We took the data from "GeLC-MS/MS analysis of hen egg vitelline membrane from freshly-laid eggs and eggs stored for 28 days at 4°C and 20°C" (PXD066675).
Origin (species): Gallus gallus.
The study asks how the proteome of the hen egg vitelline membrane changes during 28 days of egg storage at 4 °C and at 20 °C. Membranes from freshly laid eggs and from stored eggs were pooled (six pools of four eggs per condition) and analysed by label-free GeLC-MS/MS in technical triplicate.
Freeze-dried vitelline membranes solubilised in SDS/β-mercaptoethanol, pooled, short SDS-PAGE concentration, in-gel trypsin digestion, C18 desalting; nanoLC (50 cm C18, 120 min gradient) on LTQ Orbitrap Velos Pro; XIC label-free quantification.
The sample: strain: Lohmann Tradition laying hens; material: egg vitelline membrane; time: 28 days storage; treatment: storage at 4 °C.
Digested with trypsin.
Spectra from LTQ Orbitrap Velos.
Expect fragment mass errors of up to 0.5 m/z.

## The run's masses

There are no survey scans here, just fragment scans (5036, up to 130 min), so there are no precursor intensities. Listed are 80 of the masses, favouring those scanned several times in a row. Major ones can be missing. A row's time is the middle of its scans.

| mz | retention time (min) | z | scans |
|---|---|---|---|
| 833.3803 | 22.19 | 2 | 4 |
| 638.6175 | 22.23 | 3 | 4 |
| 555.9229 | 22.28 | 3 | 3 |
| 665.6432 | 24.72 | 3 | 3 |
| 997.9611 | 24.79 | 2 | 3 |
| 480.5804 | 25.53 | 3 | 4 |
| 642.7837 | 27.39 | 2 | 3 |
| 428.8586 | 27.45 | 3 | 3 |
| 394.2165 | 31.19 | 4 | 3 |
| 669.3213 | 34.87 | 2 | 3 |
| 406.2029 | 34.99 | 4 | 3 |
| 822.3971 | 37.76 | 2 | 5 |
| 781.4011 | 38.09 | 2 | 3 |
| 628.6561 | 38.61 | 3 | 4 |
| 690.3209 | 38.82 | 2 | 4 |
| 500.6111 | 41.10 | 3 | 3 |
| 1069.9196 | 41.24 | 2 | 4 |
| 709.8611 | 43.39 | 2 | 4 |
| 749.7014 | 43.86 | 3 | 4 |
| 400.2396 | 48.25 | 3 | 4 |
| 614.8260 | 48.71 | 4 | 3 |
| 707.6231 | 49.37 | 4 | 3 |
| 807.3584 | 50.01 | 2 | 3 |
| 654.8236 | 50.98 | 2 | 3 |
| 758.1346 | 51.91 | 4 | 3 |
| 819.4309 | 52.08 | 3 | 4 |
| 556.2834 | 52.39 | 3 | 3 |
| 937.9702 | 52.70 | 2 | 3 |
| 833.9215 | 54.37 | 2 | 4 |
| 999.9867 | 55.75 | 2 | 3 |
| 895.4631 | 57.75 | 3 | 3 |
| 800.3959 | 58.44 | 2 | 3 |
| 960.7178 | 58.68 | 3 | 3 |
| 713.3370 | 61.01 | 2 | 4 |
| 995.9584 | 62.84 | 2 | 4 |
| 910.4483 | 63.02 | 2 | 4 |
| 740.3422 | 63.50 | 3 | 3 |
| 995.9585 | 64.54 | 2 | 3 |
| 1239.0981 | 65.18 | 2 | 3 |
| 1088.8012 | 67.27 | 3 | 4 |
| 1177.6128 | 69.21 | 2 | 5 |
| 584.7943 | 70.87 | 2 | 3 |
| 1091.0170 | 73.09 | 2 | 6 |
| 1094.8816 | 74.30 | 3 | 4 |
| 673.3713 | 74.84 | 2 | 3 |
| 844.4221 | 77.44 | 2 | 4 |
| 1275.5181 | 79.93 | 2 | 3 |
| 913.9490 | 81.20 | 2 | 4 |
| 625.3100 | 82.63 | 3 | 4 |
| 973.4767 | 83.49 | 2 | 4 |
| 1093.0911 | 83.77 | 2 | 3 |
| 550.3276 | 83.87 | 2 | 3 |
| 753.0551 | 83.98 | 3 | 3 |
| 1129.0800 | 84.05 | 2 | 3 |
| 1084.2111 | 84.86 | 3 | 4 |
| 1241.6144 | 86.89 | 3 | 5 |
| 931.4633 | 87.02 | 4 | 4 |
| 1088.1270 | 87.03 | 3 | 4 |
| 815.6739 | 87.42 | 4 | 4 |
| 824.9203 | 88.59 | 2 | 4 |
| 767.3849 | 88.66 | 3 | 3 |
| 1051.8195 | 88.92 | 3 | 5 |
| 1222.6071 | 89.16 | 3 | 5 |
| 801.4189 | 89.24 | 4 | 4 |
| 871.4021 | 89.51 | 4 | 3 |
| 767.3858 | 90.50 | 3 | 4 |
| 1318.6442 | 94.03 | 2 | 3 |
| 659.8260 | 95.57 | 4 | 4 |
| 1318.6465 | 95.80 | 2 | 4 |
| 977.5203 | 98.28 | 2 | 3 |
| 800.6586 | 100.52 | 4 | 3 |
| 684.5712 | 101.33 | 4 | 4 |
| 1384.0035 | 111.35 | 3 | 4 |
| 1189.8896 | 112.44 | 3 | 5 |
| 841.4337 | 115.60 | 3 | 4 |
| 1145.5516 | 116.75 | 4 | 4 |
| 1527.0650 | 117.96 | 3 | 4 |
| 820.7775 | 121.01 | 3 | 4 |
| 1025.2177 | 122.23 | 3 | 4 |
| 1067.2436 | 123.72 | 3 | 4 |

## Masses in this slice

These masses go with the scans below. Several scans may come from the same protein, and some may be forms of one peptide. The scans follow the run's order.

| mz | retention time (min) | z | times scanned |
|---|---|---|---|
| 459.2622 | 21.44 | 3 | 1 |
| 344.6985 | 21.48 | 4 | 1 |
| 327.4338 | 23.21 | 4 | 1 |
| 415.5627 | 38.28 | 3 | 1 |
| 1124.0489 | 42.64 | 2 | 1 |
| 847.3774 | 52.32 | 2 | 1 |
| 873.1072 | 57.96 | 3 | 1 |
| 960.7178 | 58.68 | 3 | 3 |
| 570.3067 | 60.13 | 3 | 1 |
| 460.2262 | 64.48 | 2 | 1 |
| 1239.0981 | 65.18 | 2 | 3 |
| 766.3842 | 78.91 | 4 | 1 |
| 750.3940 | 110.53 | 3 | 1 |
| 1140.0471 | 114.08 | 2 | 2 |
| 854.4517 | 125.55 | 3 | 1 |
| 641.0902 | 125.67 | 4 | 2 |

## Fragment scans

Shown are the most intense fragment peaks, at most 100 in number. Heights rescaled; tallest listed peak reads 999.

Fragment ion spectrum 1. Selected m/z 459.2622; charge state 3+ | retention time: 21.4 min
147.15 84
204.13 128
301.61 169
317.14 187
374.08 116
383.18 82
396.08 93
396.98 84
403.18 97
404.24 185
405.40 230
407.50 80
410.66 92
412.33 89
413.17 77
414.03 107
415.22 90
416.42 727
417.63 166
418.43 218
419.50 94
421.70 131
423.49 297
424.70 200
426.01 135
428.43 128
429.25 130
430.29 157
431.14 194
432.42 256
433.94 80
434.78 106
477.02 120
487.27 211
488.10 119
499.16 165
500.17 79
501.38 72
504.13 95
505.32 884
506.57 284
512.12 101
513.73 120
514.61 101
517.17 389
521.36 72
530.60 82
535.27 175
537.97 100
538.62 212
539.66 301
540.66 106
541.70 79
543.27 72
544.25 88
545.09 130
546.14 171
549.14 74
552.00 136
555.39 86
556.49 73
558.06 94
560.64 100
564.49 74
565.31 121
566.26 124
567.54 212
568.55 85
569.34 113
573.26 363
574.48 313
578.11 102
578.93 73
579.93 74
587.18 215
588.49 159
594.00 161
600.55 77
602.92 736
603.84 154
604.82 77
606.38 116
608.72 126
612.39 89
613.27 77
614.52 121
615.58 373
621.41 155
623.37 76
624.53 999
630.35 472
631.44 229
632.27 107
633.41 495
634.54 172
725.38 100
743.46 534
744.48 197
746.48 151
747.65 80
Identified fragments:
147.15	y1
204.13	y2
404.24	y4
505.32	y5
633.41	y6
746.48	y7
430.29	y8++
416.42	y11+++
517.17	b4
630.35	b5
743.46	b6
615.58	b11++
521.36	b9-H2O++
317.14	y6++ or y3
631.44	b5 M+1
634.54	y6 M+1
744.48	b6 M+1
747.65	y7 M+1
Top candidate: ERC[+57.0215]AIIKTSLGK
Estimated confidence: 0.99

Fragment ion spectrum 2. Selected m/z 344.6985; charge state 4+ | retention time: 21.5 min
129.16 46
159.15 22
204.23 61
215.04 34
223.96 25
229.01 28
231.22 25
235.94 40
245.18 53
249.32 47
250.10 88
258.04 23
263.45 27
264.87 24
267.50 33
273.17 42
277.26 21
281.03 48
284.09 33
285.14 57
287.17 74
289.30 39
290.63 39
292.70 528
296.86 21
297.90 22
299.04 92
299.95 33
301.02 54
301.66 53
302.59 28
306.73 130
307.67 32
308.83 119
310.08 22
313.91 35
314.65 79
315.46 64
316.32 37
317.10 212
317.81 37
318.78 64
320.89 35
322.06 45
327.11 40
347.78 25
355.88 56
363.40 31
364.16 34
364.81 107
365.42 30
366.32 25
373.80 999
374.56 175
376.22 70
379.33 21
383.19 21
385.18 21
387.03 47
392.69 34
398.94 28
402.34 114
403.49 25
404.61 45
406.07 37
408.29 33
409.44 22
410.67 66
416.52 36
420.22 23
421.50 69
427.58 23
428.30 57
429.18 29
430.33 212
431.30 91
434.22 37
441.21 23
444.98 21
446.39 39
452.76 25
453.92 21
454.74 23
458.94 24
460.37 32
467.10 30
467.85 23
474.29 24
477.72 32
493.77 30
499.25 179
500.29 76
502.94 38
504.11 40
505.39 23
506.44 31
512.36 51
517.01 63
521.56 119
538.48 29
Identified fragments:
317.10	y3
373.80	y7++
430.33	y8++
299.04	y3-H2O
499.25	b4-H2O
500.29	b4-H2O M+1
Top candidate: ERC[+57.0215]AIIKTSLGK
Estimated confidence: 0.98

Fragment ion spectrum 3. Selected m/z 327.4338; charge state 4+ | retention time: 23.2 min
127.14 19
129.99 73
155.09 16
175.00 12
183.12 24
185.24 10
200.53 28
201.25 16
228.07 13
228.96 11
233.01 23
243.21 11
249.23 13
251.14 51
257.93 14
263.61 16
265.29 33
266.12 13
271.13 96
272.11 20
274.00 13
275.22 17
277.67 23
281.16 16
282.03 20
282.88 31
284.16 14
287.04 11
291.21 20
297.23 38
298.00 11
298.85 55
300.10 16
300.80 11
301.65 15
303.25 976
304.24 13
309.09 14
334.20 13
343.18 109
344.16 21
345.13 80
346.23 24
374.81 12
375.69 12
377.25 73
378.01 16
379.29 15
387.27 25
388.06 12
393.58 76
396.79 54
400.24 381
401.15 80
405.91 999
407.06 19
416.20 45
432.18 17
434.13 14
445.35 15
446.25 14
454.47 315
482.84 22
Identified fragments:
345.13	y3
416.20	y4
377.25	y7++
405.91	y8++
271.13	y8+++
454.47	y9++
303.25	y9+++
482.84	y10++
343.18	b2
400.24	b3
401.15	b3 M+1
Top candidate: RWGPGSHLAAVR
Estimated confidence: 0.99

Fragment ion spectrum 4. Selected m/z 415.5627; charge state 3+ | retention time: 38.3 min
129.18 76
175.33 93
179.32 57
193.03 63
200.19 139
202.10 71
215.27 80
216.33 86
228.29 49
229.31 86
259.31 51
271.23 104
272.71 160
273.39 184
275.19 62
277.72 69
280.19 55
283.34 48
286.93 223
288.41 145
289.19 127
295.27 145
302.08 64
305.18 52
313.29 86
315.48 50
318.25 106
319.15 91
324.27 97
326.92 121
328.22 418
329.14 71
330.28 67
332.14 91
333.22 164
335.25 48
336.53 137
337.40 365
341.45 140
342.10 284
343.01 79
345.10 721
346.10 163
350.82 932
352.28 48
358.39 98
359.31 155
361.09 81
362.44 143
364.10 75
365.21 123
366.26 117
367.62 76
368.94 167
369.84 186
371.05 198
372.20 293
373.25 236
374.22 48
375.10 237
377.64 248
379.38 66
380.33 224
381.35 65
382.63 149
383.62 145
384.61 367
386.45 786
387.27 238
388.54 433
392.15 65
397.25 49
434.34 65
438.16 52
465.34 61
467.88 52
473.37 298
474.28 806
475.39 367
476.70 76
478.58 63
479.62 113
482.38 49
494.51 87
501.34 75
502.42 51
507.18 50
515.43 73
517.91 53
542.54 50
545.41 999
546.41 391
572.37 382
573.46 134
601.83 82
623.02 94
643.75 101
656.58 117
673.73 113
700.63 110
Identified fragments: none
Top candidate: unassigned

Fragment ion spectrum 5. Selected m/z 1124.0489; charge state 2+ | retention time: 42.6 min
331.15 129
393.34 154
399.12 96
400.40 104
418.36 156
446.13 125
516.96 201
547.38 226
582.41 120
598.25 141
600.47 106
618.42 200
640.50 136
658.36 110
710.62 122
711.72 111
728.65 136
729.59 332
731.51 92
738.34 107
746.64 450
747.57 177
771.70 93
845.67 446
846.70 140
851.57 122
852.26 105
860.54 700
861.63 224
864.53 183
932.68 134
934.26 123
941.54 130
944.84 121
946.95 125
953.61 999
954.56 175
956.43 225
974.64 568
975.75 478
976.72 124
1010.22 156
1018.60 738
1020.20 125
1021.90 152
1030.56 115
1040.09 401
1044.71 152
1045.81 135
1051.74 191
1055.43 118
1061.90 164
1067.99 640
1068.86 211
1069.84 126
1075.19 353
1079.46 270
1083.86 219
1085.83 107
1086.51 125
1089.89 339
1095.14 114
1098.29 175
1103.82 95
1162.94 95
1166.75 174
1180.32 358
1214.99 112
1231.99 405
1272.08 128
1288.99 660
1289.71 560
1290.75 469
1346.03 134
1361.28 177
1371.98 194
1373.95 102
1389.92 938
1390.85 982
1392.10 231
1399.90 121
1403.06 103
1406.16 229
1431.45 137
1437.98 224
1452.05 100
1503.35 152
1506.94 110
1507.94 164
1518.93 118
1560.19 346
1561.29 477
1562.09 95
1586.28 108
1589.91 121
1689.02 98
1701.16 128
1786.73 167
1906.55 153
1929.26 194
Identified fragments:
418.36	y4
547.38	y5
618.42	y6
746.64	y7
845.67	y8
974.64	y9
1103.82	y10
1231.99	y11
1288.99	y12
1389.92	y13
1560.19	y15
860.54	y16++
953.61	y18++
1067.99	y20++
1403.06	b13
1701.16	b16
1929.26	b18
400.40	y4-H2O
600.47	y6-H2O
729.59	y7-NH3
1085.83	y10-H2O
1371.98	y13-H2O
941.54	b9-H2O
747.57	y7 M+1
846.70	y8 M+1
1390.85	y13 M+1
Top candidate: IVEGEC[+57.0215]GLTGKEEVQAEVGSR
Estimated confidence: 0.99

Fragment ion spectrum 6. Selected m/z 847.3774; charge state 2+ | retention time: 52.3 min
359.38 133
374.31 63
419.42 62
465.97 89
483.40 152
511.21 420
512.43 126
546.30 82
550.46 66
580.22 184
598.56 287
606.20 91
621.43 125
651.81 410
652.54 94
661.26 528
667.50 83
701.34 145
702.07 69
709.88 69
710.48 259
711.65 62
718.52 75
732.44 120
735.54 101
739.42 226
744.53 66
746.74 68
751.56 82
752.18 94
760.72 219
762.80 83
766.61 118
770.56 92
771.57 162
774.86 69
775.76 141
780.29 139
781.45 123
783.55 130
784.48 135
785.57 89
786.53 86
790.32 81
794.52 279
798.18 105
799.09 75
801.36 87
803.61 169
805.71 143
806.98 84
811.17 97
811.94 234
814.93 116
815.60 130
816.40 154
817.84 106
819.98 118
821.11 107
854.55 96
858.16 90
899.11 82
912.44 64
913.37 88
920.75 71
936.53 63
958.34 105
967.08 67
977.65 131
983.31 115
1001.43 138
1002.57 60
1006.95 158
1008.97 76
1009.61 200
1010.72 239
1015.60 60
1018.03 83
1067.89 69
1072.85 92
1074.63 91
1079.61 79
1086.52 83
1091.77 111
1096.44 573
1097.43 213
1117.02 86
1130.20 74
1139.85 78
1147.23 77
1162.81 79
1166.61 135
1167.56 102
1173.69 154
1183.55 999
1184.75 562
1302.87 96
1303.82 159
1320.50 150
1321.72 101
Identified fragments: none
Top candidate: not identified

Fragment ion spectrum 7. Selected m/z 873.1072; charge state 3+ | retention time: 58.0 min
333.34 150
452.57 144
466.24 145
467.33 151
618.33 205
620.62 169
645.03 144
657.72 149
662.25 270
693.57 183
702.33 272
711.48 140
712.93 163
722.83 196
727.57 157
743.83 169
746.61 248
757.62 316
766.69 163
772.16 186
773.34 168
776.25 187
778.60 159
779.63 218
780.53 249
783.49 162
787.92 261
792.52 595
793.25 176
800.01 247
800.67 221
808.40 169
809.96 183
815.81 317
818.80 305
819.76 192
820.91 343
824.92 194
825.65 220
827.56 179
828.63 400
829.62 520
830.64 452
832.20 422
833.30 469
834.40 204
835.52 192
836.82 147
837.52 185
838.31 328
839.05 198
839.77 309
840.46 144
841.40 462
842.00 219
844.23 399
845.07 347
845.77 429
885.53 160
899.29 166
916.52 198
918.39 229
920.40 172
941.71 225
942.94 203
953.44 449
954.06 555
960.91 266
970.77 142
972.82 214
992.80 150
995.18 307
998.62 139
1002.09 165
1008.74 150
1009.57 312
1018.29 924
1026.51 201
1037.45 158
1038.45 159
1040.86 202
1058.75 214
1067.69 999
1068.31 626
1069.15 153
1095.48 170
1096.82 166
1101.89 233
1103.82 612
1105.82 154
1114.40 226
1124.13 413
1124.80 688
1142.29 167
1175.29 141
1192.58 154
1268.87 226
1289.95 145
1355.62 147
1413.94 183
Compared with scan 5, this peptide measures about 370.22 Da heavier. The peaks in common include that scan's y6, y7, y8, y10, y18++ and y20++.
Identified fragments:
618.33	y6
746.61	y7
845.77	y8
1103.82	y10
645.03	y12++
953.44	y18++
1018.29	y19++
1067.69	y20++
1124.13	y21++
1058.75	b9
Top candidate: ELKIVEGEC[+57.0215]GLTGKEEVQAEVGSR
Estimated confidence: 0.90

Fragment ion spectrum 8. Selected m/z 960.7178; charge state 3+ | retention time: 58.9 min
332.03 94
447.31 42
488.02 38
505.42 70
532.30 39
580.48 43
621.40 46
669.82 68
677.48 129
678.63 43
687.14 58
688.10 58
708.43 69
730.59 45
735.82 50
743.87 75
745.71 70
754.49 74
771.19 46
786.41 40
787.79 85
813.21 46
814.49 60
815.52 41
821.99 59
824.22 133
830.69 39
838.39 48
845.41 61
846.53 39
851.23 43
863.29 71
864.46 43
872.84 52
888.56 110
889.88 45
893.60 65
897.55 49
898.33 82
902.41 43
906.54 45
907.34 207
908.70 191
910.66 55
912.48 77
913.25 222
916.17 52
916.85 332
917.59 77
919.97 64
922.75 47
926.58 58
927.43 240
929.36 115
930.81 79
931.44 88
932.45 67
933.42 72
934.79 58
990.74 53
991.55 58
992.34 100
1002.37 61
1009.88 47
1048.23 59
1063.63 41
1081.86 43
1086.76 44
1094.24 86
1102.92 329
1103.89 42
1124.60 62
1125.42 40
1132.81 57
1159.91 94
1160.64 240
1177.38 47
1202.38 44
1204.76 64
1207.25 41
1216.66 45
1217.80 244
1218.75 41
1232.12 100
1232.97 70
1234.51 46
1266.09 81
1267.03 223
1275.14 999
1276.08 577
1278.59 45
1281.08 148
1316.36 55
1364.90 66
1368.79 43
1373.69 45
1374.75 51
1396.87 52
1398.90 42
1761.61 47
Identified fragments:
332.03	y3
447.31	y4
677.48	y6
863.29	y7
991.55	y8
1234.51	y10
754.49	y12++
621.40	b5
708.43	b6
1373.69	b11
743.87	b12++
824.22	b13++
1102.92	b17++
1159.91	b18++
1217.80	b19++
1275.14	b20++
916.85	b22+++
1281.08	y20-H2O++
1266.09	b20-H2O++
678.63	y6 M+1
864.46	y7 M+1
Top candidate: LTSRYSC[+57.0215]C[+57.0215]ETDLC[+57.0215]NEKWDDDPTD
Estimated confidence: 0.99

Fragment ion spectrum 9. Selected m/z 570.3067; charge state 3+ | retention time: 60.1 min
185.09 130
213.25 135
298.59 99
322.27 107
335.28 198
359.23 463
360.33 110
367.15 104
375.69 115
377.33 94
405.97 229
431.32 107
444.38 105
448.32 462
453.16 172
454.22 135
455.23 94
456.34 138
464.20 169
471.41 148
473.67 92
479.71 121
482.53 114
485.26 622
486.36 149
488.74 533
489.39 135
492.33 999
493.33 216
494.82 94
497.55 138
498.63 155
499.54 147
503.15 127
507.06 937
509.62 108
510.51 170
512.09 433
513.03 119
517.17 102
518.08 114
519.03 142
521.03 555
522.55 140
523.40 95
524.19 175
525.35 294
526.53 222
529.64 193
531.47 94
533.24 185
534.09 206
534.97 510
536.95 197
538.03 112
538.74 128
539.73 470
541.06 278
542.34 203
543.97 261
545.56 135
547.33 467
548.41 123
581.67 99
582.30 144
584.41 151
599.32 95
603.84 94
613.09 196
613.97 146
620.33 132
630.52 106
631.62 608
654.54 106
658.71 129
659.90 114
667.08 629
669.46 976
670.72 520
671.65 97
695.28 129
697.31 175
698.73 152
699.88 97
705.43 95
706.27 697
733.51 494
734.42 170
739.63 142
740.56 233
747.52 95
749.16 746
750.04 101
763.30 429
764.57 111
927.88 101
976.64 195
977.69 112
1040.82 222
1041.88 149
Identified fragments:
322.27	y2
485.26	y3
669.46	y5
670.72	y11++
706.27	y12++
471.41	b5
521.03	b10++
613.09	b12++
512.09	b10-H2O++
486.36	y3 M+1
Top candidate: ANIATVKNDIIAYM[+15.9949]R
Estimated confidence: 0.98

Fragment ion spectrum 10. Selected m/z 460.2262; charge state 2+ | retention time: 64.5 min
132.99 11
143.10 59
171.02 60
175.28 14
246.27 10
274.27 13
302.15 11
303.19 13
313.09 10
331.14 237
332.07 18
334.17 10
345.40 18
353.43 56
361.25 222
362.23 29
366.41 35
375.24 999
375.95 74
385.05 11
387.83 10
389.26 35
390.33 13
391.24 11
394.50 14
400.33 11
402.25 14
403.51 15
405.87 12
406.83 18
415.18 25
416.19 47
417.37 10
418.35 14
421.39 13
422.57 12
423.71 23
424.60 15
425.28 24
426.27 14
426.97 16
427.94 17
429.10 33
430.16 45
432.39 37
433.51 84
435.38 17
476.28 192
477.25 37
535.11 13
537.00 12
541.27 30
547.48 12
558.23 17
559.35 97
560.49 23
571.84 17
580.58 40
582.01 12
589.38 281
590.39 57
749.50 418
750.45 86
Identified fragments:
361.25	y2
476.28	y3
589.38	y4
749.50	y5
375.24	y5++
171.02	b2
331.14	b3
559.35	b5
541.27	b5-H2O
143.10	a2
416.19	a4
362.23	y2 M+1
477.25	y3 M+1
560.49	b5 M+1
590.39	y4 M+1
750.45	y5 M+1
Top candidate: GIC[+57.0215]IDWR
Estimated confidence: 0.99

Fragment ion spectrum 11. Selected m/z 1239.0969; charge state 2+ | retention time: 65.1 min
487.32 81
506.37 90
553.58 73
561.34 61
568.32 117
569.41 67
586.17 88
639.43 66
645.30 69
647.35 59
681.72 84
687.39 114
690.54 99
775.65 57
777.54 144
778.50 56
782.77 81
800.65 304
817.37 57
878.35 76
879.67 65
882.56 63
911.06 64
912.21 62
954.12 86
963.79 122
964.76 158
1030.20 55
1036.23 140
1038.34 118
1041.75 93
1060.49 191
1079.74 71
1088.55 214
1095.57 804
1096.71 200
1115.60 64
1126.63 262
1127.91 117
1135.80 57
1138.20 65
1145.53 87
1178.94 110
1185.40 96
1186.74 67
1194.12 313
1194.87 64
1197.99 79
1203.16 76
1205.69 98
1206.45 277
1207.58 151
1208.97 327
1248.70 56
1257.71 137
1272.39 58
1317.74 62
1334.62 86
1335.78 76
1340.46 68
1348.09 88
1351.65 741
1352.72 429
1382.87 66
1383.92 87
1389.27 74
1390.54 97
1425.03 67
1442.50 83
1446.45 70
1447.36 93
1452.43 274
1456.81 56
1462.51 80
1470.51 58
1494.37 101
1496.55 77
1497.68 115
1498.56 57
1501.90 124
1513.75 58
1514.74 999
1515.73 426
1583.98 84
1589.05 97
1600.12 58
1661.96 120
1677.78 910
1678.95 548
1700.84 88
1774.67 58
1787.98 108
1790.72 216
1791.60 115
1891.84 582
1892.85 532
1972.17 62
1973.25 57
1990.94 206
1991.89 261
Identified fragments:
506.37	y4
690.54	y6
777.54	y7
878.35	y8
1095.57	y10
1351.65	y12
1514.74	y13
1677.78	y14
1790.72	y15
1891.84	y16
1990.94	y17
1088.55	y19++
487.32	b5
687.39	b7
1126.63	b10
1382.87	b12
1700.84	b15
1787.98	b16
1972.17	b18
1334.62	y12-NH3
1497.68	y13-NH3
568.32	b6-H2O
800.65	b8 or b14++
778.50	y7 M+1
1096.71	y10 M+1
1335.78	y12-NH3 M+1
1352.72	y12 M+1
1498.56	y13-NH3 M+1
1515.73	y13 M+1
1678.95	y14 M+1
1791.60	y15 M+1
1892.85	y16 M+1
1973.25	b18 M+1
1991.89	y17 M+1
Top candidate: TSLGKVTLYYQQGC[+57.0215]TSALNC[+57.0215]GR
Estimated confidence: 0.99

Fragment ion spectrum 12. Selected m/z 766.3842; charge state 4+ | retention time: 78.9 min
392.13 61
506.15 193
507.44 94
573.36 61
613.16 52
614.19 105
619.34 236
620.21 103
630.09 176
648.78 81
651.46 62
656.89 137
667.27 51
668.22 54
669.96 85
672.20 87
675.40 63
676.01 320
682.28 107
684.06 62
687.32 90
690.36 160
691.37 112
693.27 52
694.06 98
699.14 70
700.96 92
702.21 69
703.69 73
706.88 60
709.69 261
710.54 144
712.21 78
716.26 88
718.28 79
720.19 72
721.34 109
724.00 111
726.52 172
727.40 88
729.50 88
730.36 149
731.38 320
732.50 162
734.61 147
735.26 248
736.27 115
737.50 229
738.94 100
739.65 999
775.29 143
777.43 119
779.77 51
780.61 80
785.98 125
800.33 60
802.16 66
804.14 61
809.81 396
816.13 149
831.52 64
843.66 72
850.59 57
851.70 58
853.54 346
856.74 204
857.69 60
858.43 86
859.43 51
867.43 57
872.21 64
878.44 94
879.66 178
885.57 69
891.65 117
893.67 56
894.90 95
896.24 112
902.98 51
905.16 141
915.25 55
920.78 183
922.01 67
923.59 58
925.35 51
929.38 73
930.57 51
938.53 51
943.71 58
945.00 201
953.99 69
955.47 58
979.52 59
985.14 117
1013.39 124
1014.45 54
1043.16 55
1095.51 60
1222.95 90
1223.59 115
Against scan 11, the neutral mass is about 585.33 Da heavier. Shared peaks include scan 11's y4, y6, y7, y8 and y10.
Identified fragments:
392.13	y3
506.15	y4
619.34	y5
690.36	y6
777.43	y7
878.44	y8
1095.51	y10
1223.59	y11
896.24	y15++
687.32	b6
775.29	b14++
856.74	b15++
920.78	b16++
1013.39	b18++
676.01	b18+++
1222.95	b22++
853.54	b23+++
620.21	y5 M+1
Top candidate: C[+57.0215]AIIKTSLGKVTLYYQQGC[+57.0215]TSALNC[+57.0215]GR
Estimated confidence: 0.99

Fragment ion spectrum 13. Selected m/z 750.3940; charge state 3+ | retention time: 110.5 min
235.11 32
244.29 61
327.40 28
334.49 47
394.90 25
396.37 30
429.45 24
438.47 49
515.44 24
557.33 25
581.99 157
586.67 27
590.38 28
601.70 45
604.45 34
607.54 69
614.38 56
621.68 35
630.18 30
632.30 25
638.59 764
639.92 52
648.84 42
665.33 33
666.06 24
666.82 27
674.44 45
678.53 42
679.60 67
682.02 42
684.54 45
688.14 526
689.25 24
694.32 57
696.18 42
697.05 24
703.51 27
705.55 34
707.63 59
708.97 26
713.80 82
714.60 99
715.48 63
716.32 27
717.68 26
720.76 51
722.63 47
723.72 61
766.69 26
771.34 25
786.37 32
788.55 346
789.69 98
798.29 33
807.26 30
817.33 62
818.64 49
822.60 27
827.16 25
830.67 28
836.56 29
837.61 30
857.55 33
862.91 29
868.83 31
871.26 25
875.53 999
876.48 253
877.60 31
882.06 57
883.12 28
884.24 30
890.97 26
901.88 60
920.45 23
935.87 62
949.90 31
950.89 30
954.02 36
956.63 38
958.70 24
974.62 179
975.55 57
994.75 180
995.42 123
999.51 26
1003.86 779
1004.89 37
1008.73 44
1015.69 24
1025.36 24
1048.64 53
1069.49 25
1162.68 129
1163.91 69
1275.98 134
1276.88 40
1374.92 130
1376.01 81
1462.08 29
Identified fragments:
244.29	y2
788.55	y7
875.53	y8
974.62	y9
714.60	y13++
958.70	y17++
607.54	b5
1048.64	b9
1162.68	b10
581.99	b10++
1275.98	b11
638.59	b11++
1374.92	b12
688.14	b12++
1003.86	b18++
674.44	y6-NH3
857.55	y8-H2O
956.63	y9-H2O
994.75	b18-H2O++
789.69	y7 M+1
876.48	y8 M+1
975.55	y9 M+1
1276.88	b11 M+1
1376.01	b12 M+1
Top candidate: YAVIC[+57.0215]SQLLNLVSPTC[+57.0215]SVPK
Estimated confidence: 0.99

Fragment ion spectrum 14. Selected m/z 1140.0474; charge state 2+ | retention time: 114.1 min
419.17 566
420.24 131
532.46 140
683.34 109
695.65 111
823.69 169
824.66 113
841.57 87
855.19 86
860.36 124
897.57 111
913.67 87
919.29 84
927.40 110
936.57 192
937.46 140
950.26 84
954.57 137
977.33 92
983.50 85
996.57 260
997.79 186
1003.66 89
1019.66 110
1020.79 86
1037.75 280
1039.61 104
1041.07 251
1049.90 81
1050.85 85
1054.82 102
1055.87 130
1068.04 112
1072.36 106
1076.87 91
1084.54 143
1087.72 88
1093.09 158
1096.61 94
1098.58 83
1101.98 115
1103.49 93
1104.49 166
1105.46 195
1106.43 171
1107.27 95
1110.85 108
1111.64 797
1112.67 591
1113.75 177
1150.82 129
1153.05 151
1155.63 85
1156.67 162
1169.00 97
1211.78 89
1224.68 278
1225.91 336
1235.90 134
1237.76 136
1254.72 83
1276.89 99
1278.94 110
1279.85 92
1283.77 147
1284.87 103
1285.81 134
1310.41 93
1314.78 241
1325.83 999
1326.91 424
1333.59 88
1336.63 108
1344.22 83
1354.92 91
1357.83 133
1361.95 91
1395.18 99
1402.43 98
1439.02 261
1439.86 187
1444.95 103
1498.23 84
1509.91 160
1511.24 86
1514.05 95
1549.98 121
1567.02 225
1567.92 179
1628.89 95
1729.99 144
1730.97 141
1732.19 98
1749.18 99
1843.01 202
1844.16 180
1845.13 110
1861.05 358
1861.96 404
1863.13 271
Identified fragments:
419.17	y3
695.65	y5
996.57	y8
1111.64	y9
1224.68	y10
1325.83	y11
1439.02	y12
1509.91	y13
1567.02	y14
1729.99	y15
841.57	b8
954.57	b9
1283.77	b12
1861.05	b17
936.57	b9-H2O
1150.82	b11-H2O
1843.01	b17-H2O
532.46	y4 or b5-H2O
420.24	y3 M+1
937.46	b9-H2O M+1
1112.67	y9 M+1
1284.87	b12 M+1
1326.91	y11 M+1
1439.86	y12 M+1
1567.92	y14 M+1
1730.97	y15 M+1
1844.16	b17-H2O M+1
1861.96	b17 M+1
Top candidate: GTIYDYGALTIDGDEYIPFR
Estimated confidence: 0.99

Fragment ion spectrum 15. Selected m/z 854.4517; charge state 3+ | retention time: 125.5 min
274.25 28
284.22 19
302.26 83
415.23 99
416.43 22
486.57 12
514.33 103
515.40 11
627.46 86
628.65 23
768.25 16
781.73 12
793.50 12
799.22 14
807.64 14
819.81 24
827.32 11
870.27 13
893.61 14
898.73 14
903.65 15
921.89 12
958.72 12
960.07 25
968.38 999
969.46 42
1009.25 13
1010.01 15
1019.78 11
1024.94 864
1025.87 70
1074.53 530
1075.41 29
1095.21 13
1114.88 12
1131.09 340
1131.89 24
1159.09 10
Identified fragments:
968.38	y18++
1024.94	y19++
1074.53	y20++
1131.09	y21++
302.26	b2
415.23	b3
514.33	b4
627.46	b5
274.25	a2
515.40	b4 M+1
628.65	b5 M+1
Top candidate: DWLVIPDAAAAYIYEAVNKVSPR
Estimated confidence: 0.90

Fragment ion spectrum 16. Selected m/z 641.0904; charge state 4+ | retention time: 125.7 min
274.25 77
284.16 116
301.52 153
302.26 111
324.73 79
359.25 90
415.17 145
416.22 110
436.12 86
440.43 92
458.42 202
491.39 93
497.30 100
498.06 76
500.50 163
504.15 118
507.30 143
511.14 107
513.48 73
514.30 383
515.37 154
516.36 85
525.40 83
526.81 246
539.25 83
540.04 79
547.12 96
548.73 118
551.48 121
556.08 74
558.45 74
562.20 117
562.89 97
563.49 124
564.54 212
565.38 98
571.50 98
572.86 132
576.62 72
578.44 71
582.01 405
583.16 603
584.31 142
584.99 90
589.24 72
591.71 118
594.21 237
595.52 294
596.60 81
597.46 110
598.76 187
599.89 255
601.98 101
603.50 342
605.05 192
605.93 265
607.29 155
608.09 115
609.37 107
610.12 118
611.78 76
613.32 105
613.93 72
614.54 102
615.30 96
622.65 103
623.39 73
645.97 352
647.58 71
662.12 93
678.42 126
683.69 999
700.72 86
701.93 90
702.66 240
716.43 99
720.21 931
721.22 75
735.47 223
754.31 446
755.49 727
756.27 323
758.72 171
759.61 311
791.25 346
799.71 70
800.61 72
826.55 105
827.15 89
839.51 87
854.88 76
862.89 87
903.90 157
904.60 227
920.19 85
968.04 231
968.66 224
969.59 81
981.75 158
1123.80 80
The same neutral mass as scan 15, at another charge and at about the same time. Shared peaks include that scan's b2, b3, b4 and y18++.
Identified fragments:
359.25	y3
458.42	y4
799.71	y7
582.01	y10++
720.21	y12++
755.49	y13++
791.25	y14++
826.55	y15++
968.04	y18++
645.97	y18+++
683.69	y19+++
754.31	y21+++
302.26	b2
415.17	b3
514.30	b4
839.51	b7
562.20	b11++
609.37	b5-H2O
274.25	a2
515.37	b4 M+1
Top candidate: DWLVIPDAAAAYIYEAVNKVSPR
Estimated confidence: 0.99

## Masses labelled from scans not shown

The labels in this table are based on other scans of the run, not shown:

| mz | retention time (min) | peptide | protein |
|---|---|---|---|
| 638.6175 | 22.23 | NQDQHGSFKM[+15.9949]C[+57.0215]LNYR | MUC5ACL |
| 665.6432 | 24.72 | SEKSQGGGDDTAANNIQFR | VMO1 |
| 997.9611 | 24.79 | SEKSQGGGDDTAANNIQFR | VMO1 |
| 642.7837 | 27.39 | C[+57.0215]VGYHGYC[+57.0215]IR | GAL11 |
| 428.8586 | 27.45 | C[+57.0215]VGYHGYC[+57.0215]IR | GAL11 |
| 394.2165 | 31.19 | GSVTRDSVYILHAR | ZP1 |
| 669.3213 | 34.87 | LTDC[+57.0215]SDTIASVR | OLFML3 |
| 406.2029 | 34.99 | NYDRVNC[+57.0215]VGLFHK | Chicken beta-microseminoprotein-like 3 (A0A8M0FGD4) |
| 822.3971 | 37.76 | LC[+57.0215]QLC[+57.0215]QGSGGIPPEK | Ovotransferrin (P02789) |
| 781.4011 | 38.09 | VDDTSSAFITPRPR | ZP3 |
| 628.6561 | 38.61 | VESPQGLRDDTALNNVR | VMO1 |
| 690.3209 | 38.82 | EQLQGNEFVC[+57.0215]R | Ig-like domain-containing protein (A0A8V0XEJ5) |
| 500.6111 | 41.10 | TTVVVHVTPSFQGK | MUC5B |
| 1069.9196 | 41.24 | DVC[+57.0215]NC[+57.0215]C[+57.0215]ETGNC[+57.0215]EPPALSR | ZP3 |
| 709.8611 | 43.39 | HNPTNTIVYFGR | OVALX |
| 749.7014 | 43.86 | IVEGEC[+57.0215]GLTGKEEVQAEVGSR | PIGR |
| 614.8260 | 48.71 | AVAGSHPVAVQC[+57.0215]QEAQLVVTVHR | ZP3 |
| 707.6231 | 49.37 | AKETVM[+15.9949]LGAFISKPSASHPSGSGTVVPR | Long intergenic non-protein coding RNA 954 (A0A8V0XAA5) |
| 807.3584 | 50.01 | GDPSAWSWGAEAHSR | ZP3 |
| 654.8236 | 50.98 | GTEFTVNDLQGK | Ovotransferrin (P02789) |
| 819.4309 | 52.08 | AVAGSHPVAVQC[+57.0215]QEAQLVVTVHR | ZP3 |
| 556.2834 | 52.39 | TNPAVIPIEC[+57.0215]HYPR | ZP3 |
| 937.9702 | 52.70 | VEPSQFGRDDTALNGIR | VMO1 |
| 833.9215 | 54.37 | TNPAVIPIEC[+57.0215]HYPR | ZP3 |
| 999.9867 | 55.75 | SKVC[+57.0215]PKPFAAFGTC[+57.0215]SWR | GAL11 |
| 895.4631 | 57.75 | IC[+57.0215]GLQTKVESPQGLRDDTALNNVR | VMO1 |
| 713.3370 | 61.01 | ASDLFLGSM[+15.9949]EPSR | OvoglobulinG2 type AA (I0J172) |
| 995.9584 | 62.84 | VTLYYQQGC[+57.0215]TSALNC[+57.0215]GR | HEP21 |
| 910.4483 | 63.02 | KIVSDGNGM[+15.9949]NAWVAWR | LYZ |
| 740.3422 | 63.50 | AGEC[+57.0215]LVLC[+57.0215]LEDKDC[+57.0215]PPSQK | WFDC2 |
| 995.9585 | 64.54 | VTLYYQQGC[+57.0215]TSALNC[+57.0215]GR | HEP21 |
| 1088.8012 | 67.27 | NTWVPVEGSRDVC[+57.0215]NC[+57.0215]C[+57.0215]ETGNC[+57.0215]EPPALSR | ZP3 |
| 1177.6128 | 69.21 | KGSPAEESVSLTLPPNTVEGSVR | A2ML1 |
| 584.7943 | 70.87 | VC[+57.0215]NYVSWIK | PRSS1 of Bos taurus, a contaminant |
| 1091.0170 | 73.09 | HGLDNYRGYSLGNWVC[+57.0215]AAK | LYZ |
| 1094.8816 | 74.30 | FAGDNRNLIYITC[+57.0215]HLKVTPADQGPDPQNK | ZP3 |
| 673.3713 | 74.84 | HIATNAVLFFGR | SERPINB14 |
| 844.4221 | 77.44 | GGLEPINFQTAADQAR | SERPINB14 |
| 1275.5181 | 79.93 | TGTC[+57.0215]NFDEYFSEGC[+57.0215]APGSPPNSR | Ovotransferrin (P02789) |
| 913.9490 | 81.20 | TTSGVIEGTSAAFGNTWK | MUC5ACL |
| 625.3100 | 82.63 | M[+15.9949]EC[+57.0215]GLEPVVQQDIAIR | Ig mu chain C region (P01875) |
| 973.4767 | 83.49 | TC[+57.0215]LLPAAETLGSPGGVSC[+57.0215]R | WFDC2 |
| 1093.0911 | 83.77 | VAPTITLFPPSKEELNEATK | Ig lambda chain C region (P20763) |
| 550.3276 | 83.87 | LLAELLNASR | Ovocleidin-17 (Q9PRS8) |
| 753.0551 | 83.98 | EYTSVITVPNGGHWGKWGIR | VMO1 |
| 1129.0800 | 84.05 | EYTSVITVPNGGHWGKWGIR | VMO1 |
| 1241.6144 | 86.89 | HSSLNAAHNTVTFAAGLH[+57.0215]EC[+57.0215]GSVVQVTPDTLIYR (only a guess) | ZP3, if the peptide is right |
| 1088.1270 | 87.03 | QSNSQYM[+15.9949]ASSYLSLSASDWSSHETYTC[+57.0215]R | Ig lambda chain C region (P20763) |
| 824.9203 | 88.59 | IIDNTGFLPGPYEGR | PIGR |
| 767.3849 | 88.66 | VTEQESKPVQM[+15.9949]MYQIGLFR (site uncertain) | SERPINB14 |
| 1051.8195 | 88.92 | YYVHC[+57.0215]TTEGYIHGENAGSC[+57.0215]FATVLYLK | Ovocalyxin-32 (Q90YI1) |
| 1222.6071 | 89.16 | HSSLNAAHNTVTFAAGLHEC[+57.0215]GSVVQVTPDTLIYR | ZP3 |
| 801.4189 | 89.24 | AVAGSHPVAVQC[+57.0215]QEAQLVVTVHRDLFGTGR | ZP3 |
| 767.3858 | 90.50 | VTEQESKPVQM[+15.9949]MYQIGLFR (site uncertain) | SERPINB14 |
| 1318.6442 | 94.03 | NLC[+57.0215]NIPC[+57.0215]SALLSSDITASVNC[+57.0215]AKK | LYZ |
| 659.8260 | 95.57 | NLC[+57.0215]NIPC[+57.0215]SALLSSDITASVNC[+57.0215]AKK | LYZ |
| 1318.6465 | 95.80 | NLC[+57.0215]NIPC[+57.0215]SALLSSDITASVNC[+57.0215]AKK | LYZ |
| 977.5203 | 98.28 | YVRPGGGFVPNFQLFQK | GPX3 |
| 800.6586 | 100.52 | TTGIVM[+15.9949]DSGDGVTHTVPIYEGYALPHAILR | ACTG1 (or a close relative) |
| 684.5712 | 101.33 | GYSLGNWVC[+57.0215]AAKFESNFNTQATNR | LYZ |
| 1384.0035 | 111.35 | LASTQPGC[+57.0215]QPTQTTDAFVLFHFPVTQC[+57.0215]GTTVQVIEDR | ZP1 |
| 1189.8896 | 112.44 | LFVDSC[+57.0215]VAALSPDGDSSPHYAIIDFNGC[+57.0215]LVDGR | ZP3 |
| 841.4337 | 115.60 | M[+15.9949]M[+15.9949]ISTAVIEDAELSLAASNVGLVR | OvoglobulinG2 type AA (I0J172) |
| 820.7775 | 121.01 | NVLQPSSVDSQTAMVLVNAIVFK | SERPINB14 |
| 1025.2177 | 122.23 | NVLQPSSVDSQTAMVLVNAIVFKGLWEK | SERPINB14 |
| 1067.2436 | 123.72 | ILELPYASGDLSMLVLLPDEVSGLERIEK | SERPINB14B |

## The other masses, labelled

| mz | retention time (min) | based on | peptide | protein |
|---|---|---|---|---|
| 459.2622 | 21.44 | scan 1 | ERC[+57.0215]AIIKTSLGK | HEP21 |
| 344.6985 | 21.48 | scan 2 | ERC[+57.0215]AIIKTSLGK | HEP21 |
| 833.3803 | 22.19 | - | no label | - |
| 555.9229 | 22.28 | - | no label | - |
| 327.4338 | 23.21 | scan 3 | RWGPGSHLAAVR | Ovocleidin-17 (Q9PRS8) |
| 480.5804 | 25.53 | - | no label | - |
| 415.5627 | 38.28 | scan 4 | no label | - |
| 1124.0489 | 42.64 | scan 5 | IVEGEC[+57.0215]GLTGKEEVQAEVGSR | PIGR |
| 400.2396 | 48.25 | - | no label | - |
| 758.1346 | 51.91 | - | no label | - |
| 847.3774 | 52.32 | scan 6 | no label | - |
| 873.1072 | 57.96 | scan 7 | ELKIVEGEC[+57.0215]GLTGKEEVQAEVGSR | PIGR |
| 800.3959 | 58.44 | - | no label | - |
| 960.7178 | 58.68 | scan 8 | LTSRYSC[+57.0215]C[+57.0215]ETDLC[+57.0215]NEKWDDDPTD | HEP21 |
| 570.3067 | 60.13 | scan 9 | ANIATVKNDIIAYM[+15.9949]R | GPX3 |
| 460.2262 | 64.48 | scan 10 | GIC[+57.0215]IDWR | MUC6 |
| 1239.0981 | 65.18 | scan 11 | TSLGKVTLYYQQGC[+57.0215]TSALNC[+57.0215]GR | HEP21 |
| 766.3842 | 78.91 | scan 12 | C[+57.0215]AIIKTSLGKVTLYYQQGC[+57.0215]TSALNC[+57.0215]GR | HEP21 |
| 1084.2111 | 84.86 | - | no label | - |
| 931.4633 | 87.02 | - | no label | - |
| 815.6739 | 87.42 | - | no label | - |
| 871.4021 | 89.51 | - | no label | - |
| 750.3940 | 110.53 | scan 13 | YAVIC[+57.0215]SQLLNLVSPTC[+57.0215]SVPK | MUC6 |
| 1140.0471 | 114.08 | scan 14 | GTIYDYGALTIDGDEYIPFR | GPX3 |
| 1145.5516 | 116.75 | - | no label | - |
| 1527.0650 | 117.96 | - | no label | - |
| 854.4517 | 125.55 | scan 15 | DWLVIPDAAAAYIYEAVNKVSPR | Apovitellenin-1 (P02659) |
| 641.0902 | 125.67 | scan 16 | DWLVIPDAAAAYIYEAVNKVSPR | Apovitellenin-1 (P02659) |

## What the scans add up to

- Scans 1, 2, 8, 11 and 12: 4 peptides of HEP21 secreted LY6/PLAUR domain containing, MHCB region (HEP21, E6N1V2). These scans cover residues 47-75 and 85-107 of its 107 residues.
- Scans 5 and 7: 2 peptides of Polymeric immunoglobulin receptor (PIGR, A0A8V1ACV0). These scans cover residues 363-386 of its 661 residues.
- Scans 9 and 14: 2 peptides of Glutathione peroxidase (GPX3, A0A8V0YPR6). These scans cover residues 38-57 and 204-218 of its 223 residues.
- Scans 10 and 13: 2 peptides of Mucin-6 (MUC6, F1NBL0). These scans cover residues 183-202 and 1071-1077 of its 1185 residues.